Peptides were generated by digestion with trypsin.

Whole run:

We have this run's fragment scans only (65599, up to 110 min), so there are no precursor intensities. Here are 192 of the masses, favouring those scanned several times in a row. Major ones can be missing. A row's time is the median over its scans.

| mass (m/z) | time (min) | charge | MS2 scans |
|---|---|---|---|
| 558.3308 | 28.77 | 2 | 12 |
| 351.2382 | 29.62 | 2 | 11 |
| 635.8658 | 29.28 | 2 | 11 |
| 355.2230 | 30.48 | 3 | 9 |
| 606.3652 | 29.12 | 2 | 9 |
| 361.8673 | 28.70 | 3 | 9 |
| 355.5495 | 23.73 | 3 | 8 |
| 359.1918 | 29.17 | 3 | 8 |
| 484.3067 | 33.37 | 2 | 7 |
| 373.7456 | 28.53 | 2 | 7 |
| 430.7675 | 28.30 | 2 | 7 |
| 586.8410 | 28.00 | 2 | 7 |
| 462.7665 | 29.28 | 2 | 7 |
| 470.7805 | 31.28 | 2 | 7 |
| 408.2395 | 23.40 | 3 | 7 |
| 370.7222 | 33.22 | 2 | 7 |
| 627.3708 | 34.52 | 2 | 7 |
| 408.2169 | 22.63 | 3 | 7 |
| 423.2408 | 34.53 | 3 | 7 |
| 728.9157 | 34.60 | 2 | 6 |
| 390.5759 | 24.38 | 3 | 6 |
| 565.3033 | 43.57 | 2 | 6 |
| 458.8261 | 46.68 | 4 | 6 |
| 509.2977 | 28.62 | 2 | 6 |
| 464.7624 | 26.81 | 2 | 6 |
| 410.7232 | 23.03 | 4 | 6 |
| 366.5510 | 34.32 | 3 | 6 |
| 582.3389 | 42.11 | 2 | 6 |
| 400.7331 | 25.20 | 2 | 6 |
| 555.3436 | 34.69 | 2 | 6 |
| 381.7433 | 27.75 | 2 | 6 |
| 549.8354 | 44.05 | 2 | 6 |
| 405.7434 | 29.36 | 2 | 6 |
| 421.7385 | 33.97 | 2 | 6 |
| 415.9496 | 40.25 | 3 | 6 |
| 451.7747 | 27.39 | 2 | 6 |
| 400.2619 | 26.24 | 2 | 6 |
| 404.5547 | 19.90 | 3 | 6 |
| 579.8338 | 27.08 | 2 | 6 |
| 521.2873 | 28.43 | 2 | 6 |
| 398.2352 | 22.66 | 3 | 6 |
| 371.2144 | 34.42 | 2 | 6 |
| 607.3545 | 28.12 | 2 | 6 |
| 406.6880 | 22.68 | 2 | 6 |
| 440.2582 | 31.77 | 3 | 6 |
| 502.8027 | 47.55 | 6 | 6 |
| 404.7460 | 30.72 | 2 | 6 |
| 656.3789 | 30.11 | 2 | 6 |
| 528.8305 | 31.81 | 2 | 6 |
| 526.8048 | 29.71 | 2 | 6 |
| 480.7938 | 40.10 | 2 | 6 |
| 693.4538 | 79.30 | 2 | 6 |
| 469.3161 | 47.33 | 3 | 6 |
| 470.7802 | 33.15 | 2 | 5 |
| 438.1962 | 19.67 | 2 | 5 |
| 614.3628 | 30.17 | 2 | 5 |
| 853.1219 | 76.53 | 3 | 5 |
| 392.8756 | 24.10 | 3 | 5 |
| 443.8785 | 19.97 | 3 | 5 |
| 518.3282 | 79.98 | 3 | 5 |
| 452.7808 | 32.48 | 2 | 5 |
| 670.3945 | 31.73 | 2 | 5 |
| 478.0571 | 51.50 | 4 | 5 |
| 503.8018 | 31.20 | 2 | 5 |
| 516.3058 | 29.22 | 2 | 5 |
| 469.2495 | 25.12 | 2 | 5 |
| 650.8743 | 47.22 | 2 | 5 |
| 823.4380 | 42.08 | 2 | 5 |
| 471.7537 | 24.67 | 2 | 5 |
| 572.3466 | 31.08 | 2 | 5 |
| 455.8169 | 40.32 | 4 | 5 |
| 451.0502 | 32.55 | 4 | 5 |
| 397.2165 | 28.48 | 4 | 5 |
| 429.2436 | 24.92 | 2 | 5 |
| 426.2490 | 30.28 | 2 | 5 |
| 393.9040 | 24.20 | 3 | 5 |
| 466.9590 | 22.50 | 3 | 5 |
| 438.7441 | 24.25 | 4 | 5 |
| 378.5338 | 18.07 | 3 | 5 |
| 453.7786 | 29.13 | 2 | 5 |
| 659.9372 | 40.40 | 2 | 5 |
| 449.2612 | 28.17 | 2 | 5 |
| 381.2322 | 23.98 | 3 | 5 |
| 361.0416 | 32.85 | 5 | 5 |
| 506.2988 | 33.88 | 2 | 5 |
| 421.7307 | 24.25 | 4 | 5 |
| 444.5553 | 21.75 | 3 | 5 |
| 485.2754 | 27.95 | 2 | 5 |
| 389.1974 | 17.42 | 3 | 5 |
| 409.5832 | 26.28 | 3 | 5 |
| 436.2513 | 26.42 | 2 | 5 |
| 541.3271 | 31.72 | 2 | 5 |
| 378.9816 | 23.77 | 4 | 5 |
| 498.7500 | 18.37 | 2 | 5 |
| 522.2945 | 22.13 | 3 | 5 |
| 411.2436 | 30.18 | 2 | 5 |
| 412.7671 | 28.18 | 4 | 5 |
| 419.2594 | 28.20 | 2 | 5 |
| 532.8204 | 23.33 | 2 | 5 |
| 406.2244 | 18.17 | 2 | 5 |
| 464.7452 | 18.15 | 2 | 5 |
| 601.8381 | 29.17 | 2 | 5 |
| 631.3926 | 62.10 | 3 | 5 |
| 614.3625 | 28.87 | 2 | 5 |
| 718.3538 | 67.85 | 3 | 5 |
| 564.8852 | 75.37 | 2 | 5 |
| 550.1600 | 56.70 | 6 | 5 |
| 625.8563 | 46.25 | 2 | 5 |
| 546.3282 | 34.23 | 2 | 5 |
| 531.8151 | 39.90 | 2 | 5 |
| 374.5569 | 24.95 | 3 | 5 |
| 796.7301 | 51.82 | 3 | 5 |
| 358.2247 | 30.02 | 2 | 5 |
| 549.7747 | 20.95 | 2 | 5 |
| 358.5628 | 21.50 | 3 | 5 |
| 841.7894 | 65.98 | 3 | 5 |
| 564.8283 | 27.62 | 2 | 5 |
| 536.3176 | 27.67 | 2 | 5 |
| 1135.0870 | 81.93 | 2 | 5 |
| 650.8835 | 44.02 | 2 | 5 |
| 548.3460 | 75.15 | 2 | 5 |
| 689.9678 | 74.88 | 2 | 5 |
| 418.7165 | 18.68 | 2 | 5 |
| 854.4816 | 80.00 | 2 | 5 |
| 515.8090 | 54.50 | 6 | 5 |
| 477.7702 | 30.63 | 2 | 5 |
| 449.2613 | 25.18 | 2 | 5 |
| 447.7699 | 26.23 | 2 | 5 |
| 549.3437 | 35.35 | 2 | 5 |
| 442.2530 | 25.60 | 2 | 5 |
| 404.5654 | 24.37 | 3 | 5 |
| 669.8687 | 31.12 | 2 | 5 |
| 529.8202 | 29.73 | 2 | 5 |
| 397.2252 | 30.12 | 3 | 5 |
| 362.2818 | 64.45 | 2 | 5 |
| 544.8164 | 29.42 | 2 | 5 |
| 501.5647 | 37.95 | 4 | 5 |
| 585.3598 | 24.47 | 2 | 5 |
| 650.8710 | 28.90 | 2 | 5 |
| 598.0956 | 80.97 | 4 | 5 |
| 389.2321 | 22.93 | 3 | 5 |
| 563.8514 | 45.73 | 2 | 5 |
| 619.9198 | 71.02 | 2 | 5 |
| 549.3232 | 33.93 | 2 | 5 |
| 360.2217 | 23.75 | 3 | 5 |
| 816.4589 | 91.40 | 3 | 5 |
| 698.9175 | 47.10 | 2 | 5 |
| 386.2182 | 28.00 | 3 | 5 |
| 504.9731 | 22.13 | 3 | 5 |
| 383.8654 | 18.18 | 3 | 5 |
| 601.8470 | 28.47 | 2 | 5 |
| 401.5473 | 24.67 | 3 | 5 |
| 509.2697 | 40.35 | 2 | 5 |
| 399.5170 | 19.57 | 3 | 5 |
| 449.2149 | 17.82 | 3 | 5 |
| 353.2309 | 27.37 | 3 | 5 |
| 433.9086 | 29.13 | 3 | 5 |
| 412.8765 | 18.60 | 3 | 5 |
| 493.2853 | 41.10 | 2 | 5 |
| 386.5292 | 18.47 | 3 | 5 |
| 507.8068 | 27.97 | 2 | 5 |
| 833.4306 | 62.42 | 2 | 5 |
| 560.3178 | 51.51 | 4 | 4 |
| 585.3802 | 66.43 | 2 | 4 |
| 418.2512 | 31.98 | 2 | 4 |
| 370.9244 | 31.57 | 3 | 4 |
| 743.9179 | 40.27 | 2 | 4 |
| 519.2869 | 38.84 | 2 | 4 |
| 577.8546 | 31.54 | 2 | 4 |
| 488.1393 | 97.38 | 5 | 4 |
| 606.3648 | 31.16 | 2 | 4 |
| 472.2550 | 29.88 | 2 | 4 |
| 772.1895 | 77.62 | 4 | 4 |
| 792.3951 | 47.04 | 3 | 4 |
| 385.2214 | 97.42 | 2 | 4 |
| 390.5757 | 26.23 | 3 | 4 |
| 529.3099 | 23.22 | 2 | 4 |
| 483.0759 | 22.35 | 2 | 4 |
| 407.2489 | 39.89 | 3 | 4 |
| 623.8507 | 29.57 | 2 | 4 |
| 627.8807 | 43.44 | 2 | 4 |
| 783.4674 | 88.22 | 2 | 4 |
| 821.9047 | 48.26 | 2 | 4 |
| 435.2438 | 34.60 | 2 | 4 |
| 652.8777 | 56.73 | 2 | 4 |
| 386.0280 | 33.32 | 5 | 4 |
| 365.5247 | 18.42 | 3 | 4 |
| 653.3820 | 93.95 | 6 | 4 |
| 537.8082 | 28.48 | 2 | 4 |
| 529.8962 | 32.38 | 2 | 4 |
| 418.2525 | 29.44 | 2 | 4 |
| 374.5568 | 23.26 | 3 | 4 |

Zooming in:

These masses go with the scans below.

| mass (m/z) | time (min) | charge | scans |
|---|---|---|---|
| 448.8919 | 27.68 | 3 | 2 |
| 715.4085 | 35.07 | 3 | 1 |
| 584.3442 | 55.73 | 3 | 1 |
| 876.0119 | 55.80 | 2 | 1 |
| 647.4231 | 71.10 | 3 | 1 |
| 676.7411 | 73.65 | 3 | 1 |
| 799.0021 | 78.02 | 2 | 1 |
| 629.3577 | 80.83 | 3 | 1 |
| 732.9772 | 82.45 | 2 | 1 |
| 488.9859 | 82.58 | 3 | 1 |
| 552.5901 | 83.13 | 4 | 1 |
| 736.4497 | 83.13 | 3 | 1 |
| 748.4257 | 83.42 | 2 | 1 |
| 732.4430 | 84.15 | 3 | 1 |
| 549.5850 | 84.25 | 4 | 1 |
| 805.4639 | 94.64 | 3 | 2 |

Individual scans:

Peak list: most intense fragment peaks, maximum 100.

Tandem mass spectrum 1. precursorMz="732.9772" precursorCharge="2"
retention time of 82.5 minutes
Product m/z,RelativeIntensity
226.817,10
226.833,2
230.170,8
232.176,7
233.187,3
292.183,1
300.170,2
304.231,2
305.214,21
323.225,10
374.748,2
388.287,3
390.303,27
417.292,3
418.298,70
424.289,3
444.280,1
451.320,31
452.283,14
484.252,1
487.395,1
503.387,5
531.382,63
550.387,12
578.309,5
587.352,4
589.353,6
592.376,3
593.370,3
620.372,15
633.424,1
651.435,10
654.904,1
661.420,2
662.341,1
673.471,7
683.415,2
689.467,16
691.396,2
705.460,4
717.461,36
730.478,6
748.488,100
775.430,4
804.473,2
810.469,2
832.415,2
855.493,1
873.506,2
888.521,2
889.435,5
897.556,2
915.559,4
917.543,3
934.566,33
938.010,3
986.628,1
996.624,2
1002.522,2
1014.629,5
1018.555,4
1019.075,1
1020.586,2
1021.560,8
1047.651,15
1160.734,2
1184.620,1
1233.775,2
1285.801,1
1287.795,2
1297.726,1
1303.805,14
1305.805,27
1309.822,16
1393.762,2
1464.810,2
Shortlist: {"(tmtpro)-IIWPTVK(tmtpro)": "99%"}
What each peak is:
300.170,int(IW)
305.214,cleaved tag
374.748,y4 2+
390.303,a1
418.298,b1
451.320,y1
484.252,int(WPTV)
503.387,a2
531.382,b2
550.387,y2
633.424,y3-H2O
651.435,y3
689.467,a3
717.461,b3
730.478,y4-H2O
748.488,y4
897.556,b5-H2O
915.559,b5
917.543,y5-NH3
934.566,y5
986.628,a6
996.624,b6-H2O
1014.629,b6
1047.651,y6

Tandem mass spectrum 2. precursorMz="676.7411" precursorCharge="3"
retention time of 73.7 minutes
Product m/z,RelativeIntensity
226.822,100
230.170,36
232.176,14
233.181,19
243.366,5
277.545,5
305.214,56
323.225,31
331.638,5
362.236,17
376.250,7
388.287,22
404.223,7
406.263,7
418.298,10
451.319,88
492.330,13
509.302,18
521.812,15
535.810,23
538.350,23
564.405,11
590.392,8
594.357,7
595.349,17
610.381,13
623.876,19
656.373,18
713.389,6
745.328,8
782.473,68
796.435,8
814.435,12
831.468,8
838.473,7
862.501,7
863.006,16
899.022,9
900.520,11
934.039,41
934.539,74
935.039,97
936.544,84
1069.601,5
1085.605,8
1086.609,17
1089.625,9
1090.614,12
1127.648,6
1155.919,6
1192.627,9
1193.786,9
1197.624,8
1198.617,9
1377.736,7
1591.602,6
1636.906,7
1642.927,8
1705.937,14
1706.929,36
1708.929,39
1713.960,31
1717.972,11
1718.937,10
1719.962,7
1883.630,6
Shortlist: {"(tmtpro)-GFFGTK(tmtpro)PFSK(tmtpro)": "99%"}
What each peak is:
305.214,cleaved tag
362.236,b1
451.319,y1
509.302,b2
538.350,y2
623.876,b6 2+
656.373,b3
713.389,b4
782.473,y4
796.435,b5-H2O
814.435,b5

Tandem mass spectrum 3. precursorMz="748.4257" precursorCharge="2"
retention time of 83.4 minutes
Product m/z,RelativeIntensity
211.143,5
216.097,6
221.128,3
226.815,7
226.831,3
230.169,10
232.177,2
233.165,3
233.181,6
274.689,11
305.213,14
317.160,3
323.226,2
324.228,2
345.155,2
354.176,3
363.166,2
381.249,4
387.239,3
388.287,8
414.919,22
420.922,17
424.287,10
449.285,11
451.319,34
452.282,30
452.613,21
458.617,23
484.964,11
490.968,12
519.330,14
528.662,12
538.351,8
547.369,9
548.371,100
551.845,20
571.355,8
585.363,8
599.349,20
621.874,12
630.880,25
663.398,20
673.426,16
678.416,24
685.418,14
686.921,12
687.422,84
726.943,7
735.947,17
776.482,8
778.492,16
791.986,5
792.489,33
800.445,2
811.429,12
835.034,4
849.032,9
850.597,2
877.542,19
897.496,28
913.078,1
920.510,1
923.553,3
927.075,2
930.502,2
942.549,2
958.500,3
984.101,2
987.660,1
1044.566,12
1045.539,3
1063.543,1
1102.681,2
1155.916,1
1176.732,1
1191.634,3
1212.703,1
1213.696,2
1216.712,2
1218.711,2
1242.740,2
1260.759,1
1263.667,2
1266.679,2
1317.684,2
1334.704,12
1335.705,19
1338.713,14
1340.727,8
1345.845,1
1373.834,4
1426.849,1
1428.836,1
Shortlist: {"(tmtpro)-FFPDFSK(tmtpro)": "99%"}
What each peak is:
305.213,cleaved tag
424.287,a1
451.319,y1
452.282,b1
538.351,y2
571.355,a2
599.349,b2
685.418,y3
800.445,y4
811.429,b4
897.496,y5
930.502,a5
958.500,b5
1044.566,y6
1045.539,b6

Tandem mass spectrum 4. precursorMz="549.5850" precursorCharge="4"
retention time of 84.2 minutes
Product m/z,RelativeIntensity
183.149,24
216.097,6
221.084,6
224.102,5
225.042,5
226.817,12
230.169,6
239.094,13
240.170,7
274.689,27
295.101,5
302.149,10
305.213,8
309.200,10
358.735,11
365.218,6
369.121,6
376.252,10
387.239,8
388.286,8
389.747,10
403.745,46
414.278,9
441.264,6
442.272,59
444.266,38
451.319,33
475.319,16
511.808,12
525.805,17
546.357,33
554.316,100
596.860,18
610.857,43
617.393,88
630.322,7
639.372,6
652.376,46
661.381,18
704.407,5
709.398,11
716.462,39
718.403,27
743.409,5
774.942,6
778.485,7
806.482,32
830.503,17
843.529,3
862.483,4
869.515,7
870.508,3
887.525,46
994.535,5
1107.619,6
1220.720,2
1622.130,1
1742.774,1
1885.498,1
Shortlist: {"(tmtpro)-HPPGIPFGITNLVPK(tmtpro)": "99%"}
What each peak is:
216.097,int(TN)
274.689,y2 2+
302.149,int(PFG)
305.213,cleaved tag
365.218,int(PPGI)
403.745,b5 2+
414.278,a1
442.272,b1
451.319,y1
525.805,b7 2+
554.316,b8 2+
610.857,b9 2+
630.322,int(PFGITN)
652.376,b10-H2O 2+
661.381,b10 2+
709.398,b11-H2O 2+
718.403,b11 2+
774.942,b12 2+
778.485,a5
806.482,b5
1107.619,b8

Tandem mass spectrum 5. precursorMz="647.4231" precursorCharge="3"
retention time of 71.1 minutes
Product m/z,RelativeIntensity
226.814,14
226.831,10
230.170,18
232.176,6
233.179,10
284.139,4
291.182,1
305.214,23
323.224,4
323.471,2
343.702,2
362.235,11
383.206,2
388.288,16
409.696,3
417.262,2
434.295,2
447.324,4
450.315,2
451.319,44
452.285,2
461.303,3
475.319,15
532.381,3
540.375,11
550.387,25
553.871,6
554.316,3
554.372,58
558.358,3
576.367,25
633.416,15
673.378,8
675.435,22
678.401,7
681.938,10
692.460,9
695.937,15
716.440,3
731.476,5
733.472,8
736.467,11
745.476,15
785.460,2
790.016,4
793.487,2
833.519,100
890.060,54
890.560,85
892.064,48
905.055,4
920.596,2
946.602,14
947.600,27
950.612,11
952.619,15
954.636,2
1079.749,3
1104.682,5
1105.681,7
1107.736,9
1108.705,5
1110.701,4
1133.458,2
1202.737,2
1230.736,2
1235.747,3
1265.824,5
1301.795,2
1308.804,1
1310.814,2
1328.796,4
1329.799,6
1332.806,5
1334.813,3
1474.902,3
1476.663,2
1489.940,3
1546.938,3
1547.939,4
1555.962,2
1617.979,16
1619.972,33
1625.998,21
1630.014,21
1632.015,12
Shortlist: {"(tmtpro)-GLTVK(tmtpro)PWVK(tmtpro)": "99%"}
What each peak is:
305.214,cleaved tag
362.235,b1
383.206,int(PWV)
417.262,y4 2+
434.295,y1-NH3
447.324,a2
451.319,y1
475.319,b2
532.381,y2-H2O
550.387,y2
554.372,b5 2+
558.358,b3-H2O
576.367,b3
633.416,y5 2+
675.435,b4
695.937,b7 2+
716.440,int(K(tmtpro)PW)
733.472,y7 2+
736.467,y3
745.476,b8 2+
790.016,y8 2+
833.519,y4
1107.736,b5
1265.824,y5
1489.940,b8

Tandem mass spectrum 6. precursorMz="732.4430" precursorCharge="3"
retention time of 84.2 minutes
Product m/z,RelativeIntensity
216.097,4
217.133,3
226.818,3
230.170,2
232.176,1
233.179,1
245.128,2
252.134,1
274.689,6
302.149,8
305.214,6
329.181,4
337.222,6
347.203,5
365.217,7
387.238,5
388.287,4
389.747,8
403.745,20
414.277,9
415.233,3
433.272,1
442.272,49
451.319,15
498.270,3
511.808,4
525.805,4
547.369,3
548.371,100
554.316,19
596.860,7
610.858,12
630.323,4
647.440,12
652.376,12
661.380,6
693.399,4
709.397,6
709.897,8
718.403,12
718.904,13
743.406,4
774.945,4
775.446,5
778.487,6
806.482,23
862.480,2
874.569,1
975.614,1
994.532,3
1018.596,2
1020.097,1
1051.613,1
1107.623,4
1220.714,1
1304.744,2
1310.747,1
Same neutral mass as scan 4, at another charge and at about the same time. Recurring here: scan 4's b8, b8 2+, b9 2+, b10 2+, b11 2+, b12 2+, y1 and y2 2+.
Shortlist: {"(tmtpro)-HPPGIPFGITNLVPK(tmtpro)": "99%"}
What each peak is:
216.097,int(TN)
217.133,int(PF-CO)
245.128,int(PF)
252.134,int(PPG)
274.689,y2 2+
302.149,int(PFG)
305.214,cleaved tag
329.181,int(ITN)
347.203,b4 2+
365.217,int(PPGI)
403.745,b5 2+
414.277,a1
415.233,int(GIPF)
442.272,b1
451.319,y1
525.805,b7 2+
548.371,y2
554.316,b8 2+
610.858,b9 2+
630.323,int(PFGITN)
647.440,y3
652.376,b10-H2O 2+
661.380,b10 2+
693.399,b4
709.397,b11-H2O 2+
709.897,b11-H2O 2+ isotope
718.403,b11 2+
718.904,b11 2+ isotope
774.945,b12 2+
775.446,b12 2+ isotope
778.487,a5
806.482,b5
874.569,y5
975.614,y6
1107.623,b8
1220.714,b9

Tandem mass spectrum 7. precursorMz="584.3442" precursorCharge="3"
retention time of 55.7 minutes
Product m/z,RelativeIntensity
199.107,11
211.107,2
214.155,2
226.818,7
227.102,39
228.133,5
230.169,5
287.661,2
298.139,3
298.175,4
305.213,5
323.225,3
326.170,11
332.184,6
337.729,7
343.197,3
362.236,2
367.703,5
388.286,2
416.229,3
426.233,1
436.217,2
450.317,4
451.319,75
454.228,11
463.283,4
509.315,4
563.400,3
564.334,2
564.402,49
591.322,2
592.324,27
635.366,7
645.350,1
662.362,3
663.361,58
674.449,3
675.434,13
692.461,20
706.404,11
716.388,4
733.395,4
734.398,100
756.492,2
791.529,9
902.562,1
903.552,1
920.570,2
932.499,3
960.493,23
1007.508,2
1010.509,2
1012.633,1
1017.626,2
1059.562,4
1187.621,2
Shortlist: {"(tmtpro)-GTEAAPEVQIK(tmtpro)": "99%"}
What each peak is:
199.107,int(PE-CO)
227.102,int(PE)
228.133,int(VQ)
298.139,int(APE)
305.213,cleaved tag
326.170,int(PEV)
362.236,b1
451.319,y1
454.228,int(PEVQ)
463.283,b2
509.315,y6 2+
564.334,a3
564.402,y2
592.324,b3
635.366,a4
645.350,b4-H2O
663.361,b4
674.449,y3-H2O
675.434,y3-NH3
692.461,y3
706.404,a5
716.388,b5-H2O
734.398,b5
791.529,y4
902.562,y5-H2O
903.552,y5-NH3
920.570,y5
932.499,a7
960.493,b7
1017.626,y6
1059.562,b8
1187.621,b9

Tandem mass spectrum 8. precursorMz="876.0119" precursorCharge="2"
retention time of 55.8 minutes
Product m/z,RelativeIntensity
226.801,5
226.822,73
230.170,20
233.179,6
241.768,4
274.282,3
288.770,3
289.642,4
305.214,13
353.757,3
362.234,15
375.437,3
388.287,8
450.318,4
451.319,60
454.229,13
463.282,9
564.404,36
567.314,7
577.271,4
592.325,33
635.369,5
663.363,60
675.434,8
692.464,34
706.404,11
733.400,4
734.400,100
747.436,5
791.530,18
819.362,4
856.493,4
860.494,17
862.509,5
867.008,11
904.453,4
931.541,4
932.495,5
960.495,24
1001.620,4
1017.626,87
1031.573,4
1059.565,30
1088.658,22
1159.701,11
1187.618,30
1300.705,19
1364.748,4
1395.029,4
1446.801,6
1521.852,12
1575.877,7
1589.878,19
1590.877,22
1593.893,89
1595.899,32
Same neutral mass as scan 7, at another charge and at about the same time. The peaks in common include scan 7's b7, b8, b9, y1, y2, y3, y4 and y6.
Shortlist: {"(tmtpro)-GTEAAPEVQIK(tmtpro)": "99%"}
What each peak is:
305.214,cleaved tag
362.234,b1
451.319,y1
454.229,int(PEVQ)
463.282,b2
564.404,y2
567.314,int(PEVQI)
592.325,b3
635.369,a4
663.363,b4
675.434,y3-NH3
692.464,y3
706.404,a5
734.400,b5
791.530,y4
867.008,precursor-H2O 2+
932.495,a7
960.495,b7
1017.626,y6
1031.573,a8
1059.565,b8
1088.658,y7
1159.701,y8
1187.618,b9
1300.705,b10

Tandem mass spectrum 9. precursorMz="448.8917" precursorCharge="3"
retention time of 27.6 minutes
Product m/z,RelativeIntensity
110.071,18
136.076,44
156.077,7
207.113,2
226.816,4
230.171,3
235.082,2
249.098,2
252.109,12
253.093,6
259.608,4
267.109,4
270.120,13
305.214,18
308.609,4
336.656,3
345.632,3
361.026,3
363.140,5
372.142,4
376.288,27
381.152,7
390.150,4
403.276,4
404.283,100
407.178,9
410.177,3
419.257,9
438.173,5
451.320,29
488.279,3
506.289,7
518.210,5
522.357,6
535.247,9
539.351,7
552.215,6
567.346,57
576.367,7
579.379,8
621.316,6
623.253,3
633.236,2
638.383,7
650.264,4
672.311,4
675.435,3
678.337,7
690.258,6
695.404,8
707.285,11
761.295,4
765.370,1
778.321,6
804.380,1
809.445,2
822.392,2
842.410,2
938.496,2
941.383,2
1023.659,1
Shortlist: {"(tmtpro)-VYAGNEHNH": "99%"}
What each peak is:
110.071,imm(H)
136.076,imm(Y)
156.077,y1
249.098,int(EH-H2O)
252.109,y2-H2O
253.093,y2-NH3
259.608,y4-H2O 2+
267.109,int(EH)
270.120,y2
305.214,cleaved tag
345.632,y6-NH3 2+
376.288,a1
381.152,y7-NH3 2+
390.150,y3-NH3
404.283,b1
407.178,y3
438.173,int(GNEH)
518.210,y4-H2O
539.351,a2
567.346,b2
633.236,y5-NH3
638.383,b3
650.264,y5
690.258,y6-NH3
695.404,b4
707.285,y6
761.295,y7-NH3
778.321,y7
809.445,b5
938.496,b6
941.383,y8

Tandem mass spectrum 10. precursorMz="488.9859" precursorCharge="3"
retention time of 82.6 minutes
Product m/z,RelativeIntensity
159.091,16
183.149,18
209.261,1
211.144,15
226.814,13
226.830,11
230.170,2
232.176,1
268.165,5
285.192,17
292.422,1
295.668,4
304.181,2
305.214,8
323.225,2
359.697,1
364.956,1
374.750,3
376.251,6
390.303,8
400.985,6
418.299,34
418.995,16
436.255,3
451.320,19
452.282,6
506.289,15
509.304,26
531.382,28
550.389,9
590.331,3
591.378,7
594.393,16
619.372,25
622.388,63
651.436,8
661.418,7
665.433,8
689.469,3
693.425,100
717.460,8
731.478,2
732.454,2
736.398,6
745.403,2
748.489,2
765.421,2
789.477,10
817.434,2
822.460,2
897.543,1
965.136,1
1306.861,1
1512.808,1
Same neutral mass as scan 1, at another charge and at about the same time. Shared peaks include that scan's b1, b2, b3, y1, y2, y3, y4 and y4 2+.
Shortlist: {"(tmtpro)-IIWPTVK(tmtpro)": "99%"}
What each peak is:
159.091,imm(W)
305.214,cleaved tag
374.750,y4 2+
390.303,a1
418.299,b1
451.320,y1
531.382,b2
550.389,y2
651.436,y3
689.469,a3
717.460,b3
748.489,y4

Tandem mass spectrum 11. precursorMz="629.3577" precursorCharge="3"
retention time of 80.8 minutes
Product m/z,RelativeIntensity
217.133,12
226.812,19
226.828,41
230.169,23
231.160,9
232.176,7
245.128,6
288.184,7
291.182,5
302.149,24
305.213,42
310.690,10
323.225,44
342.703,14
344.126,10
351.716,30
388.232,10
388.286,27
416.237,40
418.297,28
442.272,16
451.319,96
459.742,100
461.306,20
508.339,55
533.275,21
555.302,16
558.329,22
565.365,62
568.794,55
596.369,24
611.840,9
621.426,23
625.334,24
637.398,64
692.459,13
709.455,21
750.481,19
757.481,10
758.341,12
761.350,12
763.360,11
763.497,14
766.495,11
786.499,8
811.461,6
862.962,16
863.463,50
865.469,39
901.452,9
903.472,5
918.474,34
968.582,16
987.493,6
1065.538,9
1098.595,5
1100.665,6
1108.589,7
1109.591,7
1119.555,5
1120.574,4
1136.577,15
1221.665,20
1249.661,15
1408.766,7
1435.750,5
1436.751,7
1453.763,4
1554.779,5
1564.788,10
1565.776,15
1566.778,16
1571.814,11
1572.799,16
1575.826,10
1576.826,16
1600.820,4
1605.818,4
Shortlist: {"(tmtpro)-RNPMDFALWK(tmtpro)": "99%"}
What each peak is:
231.160,b1 2+
288.184,b2 2+
305.213,cleaved tag
310.690,y2-NH3 2+
344.126,int(PMD)
451.319,y1
459.742,b5 2+
533.275,b6 2+
558.329,b2-NH3
568.794,b7 2+
625.334,b8 2+
637.398,y2
750.481,y3
901.452,b5-NH3
918.474,b5
968.582,y5
1065.538,b6
1108.589,a7
1109.591,a7 isotope
1119.555,b7-NH3
1136.577,b7
1221.665,a8
1249.661,b8
1435.750,b9
1436.751,b9 isotope

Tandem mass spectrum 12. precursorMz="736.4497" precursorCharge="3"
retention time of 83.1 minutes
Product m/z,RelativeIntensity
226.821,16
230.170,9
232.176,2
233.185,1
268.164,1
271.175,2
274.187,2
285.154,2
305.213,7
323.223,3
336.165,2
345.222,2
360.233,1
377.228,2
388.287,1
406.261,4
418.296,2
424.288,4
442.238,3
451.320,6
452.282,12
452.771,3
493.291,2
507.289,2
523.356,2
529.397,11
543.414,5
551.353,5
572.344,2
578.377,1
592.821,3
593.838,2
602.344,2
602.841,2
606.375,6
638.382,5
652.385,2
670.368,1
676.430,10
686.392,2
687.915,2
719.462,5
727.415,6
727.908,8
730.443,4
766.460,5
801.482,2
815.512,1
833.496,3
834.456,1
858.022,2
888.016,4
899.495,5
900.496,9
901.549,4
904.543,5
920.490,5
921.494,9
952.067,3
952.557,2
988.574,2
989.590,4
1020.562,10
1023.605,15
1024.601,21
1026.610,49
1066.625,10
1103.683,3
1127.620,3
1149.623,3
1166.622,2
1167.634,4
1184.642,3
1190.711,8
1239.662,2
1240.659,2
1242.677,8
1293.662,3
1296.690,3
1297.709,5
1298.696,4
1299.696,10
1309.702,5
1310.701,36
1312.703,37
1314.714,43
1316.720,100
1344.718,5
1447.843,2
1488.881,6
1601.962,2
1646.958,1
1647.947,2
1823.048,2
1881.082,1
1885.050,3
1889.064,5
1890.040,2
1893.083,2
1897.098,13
Shortlist: {"(tmtpro)-TSLINAISGLTRPQK(tmtpro)": "90%"}
What each peak is:
305.213,cleaved tag
406.261,b1
451.320,y1
493.291,b2
578.377,a3
606.375,b3
676.430,y3
687.915,y10 2+
719.462,b4
730.443,precursor-H2O 3+
766.460,b12 2+
801.482,y12 2+
815.512,y4-NH3
833.496,b5
858.022,y13 2+
901.549,y14 2+
904.543,b6
1103.683,y7
1190.711,y8
1488.881,y11
1601.962,y12
Probably co-isolated: (tmtpro)-FVSFNINGLR [z=2] - y3 345.222, b2 551.353, b3 638.382, y6 686.392, b5 899.495, y8 920.490

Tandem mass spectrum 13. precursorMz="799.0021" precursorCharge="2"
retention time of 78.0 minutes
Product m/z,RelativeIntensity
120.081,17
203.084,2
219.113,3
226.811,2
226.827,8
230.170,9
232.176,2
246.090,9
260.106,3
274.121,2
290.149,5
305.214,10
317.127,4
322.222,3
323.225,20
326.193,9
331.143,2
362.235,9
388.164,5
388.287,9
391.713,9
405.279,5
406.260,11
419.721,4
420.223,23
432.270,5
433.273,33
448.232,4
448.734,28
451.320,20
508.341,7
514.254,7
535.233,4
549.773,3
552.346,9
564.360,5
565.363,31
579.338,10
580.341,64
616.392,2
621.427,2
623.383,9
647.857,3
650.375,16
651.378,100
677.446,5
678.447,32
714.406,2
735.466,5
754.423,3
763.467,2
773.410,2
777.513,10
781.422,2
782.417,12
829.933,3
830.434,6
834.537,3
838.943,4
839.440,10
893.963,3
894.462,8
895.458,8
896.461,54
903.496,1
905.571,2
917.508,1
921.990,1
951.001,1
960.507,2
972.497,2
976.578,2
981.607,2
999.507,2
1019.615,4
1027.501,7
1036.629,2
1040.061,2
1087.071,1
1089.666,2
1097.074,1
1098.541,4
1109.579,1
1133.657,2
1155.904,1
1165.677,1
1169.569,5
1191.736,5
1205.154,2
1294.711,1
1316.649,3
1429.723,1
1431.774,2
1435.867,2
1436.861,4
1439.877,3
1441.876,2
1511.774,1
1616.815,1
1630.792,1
Shortlist: {"(tmtpro)-TPIFVNIGK(tmtpro)": "90%"}
What each peak is:
120.081,imm(F)
305.214,cleaved tag
406.260,b1
451.320,y1
508.341,y2
616.392,b3
621.427,y3
735.466,y4
763.467,b4
834.537,y5
976.578,b6
981.607,y6
1089.666,b7
1191.736,y8

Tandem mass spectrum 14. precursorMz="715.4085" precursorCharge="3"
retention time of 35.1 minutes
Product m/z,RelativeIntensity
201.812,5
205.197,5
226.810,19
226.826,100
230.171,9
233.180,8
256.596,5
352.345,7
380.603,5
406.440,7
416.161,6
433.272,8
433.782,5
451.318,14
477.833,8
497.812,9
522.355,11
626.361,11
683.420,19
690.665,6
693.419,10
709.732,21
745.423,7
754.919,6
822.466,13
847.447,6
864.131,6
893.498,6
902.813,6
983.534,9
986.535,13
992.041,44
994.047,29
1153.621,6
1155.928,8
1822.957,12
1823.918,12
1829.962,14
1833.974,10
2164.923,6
Shortlist: {"(tmtpro)-K(tmtpro)Q(deam)QEQAEGNAK(tmtpro)": "95%", "(tmtpro)-K(tmtpro)QQ(deam)EQAEGNAK(tmtpro)": "5%"}
The fragments leave the site open.
What each peak is under the best match:
433.782,b2 2+
451.318,y1
497.812,b3 2+
522.355,y2
626.361,b5 2+
693.419,y4
709.732,precursor-NH3 3+
754.919,b8 2+
822.466,y5
847.447,b10 2+
893.498,y6

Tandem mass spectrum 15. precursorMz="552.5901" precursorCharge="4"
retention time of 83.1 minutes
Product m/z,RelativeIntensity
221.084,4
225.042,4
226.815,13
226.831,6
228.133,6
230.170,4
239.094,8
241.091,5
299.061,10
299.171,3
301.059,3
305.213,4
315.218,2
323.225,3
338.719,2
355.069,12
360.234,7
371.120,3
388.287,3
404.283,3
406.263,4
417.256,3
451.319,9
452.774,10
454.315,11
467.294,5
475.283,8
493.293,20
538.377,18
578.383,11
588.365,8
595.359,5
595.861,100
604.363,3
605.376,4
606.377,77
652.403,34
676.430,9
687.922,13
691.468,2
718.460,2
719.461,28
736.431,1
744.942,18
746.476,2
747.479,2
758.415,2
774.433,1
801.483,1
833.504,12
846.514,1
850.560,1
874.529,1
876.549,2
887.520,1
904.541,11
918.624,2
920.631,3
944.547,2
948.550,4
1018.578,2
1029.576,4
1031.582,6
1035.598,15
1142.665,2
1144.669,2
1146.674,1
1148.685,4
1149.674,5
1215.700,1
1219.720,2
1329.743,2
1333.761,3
The same neutral mass as scan 12, at another charge and at about the same time. Shared peaks include that scan's b3, b4, b5, b6, y1, y3, y10 2+ and y12 2+.
Shortlist: {"(tmtpro)-TSLINAISGLTRPQK(tmtpro)": "99%"}
What each peak is:
228.133,int(IN)
299.171,int(INA)
305.213,cleaved tag
338.719,y3 2+
406.263,b1
451.319,y1
467.294,y5 2+
475.283,b2-H2O
493.293,b2
578.383,a3
588.365,b3-H2O
595.861,y8 2+
606.377,b3
652.403,y9 2+
676.430,y3
687.922,y10 2+
691.468,a4
719.461,b4
736.431,y11-NH3 2+
744.942,y11 2+
801.483,y12 2+
833.504,b5
876.549,a6
887.520,b6-NH3
904.541,b6

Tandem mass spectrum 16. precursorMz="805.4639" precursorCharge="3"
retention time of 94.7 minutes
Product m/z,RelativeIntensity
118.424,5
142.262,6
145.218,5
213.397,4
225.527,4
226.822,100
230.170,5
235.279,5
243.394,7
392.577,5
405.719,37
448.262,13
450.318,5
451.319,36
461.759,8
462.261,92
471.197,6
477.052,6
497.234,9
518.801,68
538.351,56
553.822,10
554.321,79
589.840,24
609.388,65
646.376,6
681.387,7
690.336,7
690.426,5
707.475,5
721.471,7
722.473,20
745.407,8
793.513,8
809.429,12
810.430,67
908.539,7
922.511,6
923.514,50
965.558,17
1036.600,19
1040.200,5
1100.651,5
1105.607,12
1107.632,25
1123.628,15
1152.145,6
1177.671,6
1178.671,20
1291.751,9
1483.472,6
Shortlist: {"(tmtpro)-TFQEILAALGTGDALASK(tmtpro)": "99%"}
What each peak is:
451.319,y1
538.351,y2
609.388,y3
681.387,b3
722.473,y4
793.513,y5
810.430,b4
908.539,y6
923.514,b5
965.558,y7
1036.600,b6
1105.607,y9-H2O
1107.632,b7
1123.628,y9
1178.671,b8
1291.751,b9

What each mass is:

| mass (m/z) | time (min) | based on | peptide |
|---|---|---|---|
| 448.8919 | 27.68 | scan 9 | (tmtpro)-VYAGNEHNH |
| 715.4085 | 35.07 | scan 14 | (tmtpro)-K(tmtpro)Q(deam)QEQAEGNAK(tmtpro) (site uncertain) |
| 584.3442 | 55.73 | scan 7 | (tmtpro)-GTEAAPEVQIK(tmtpro) |
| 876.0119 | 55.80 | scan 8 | (tmtpro)-GTEAAPEVQIK(tmtpro) |
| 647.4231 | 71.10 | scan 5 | (tmtpro)-GLTVK(tmtpro)PWVK(tmtpro) |
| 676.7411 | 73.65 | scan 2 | (tmtpro)-GFFGTK(tmtpro)PFSK(tmtpro) |
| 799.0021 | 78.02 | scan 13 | (tmtpro)-TPIFVNIGK(tmtpro) |
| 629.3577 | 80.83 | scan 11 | (tmtpro)-RNPMDFALWK(tmtpro) |
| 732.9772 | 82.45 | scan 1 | (tmtpro)-IIWPTVK(tmtpro) |
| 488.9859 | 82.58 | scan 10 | (tmtpro)-IIWPTVK(tmtpro) |
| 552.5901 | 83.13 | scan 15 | (tmtpro)-TSLINAISGLTRPQK(tmtpro) |
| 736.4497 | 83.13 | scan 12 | (tmtpro)-TSLINAISGLTRPQK(tmtpro) |
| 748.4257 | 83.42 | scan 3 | (tmtpro)-FFPDFSK(tmtpro) |
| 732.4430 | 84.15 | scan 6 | (tmtpro)-HPPGIPFGITNLVPK(tmtpro) |
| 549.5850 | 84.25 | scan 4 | (tmtpro)-HPPGIPFGITNLVPK(tmtpro) |
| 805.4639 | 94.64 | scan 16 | (tmtpro)-TFQEILAALGTGDALASK(tmtpro) |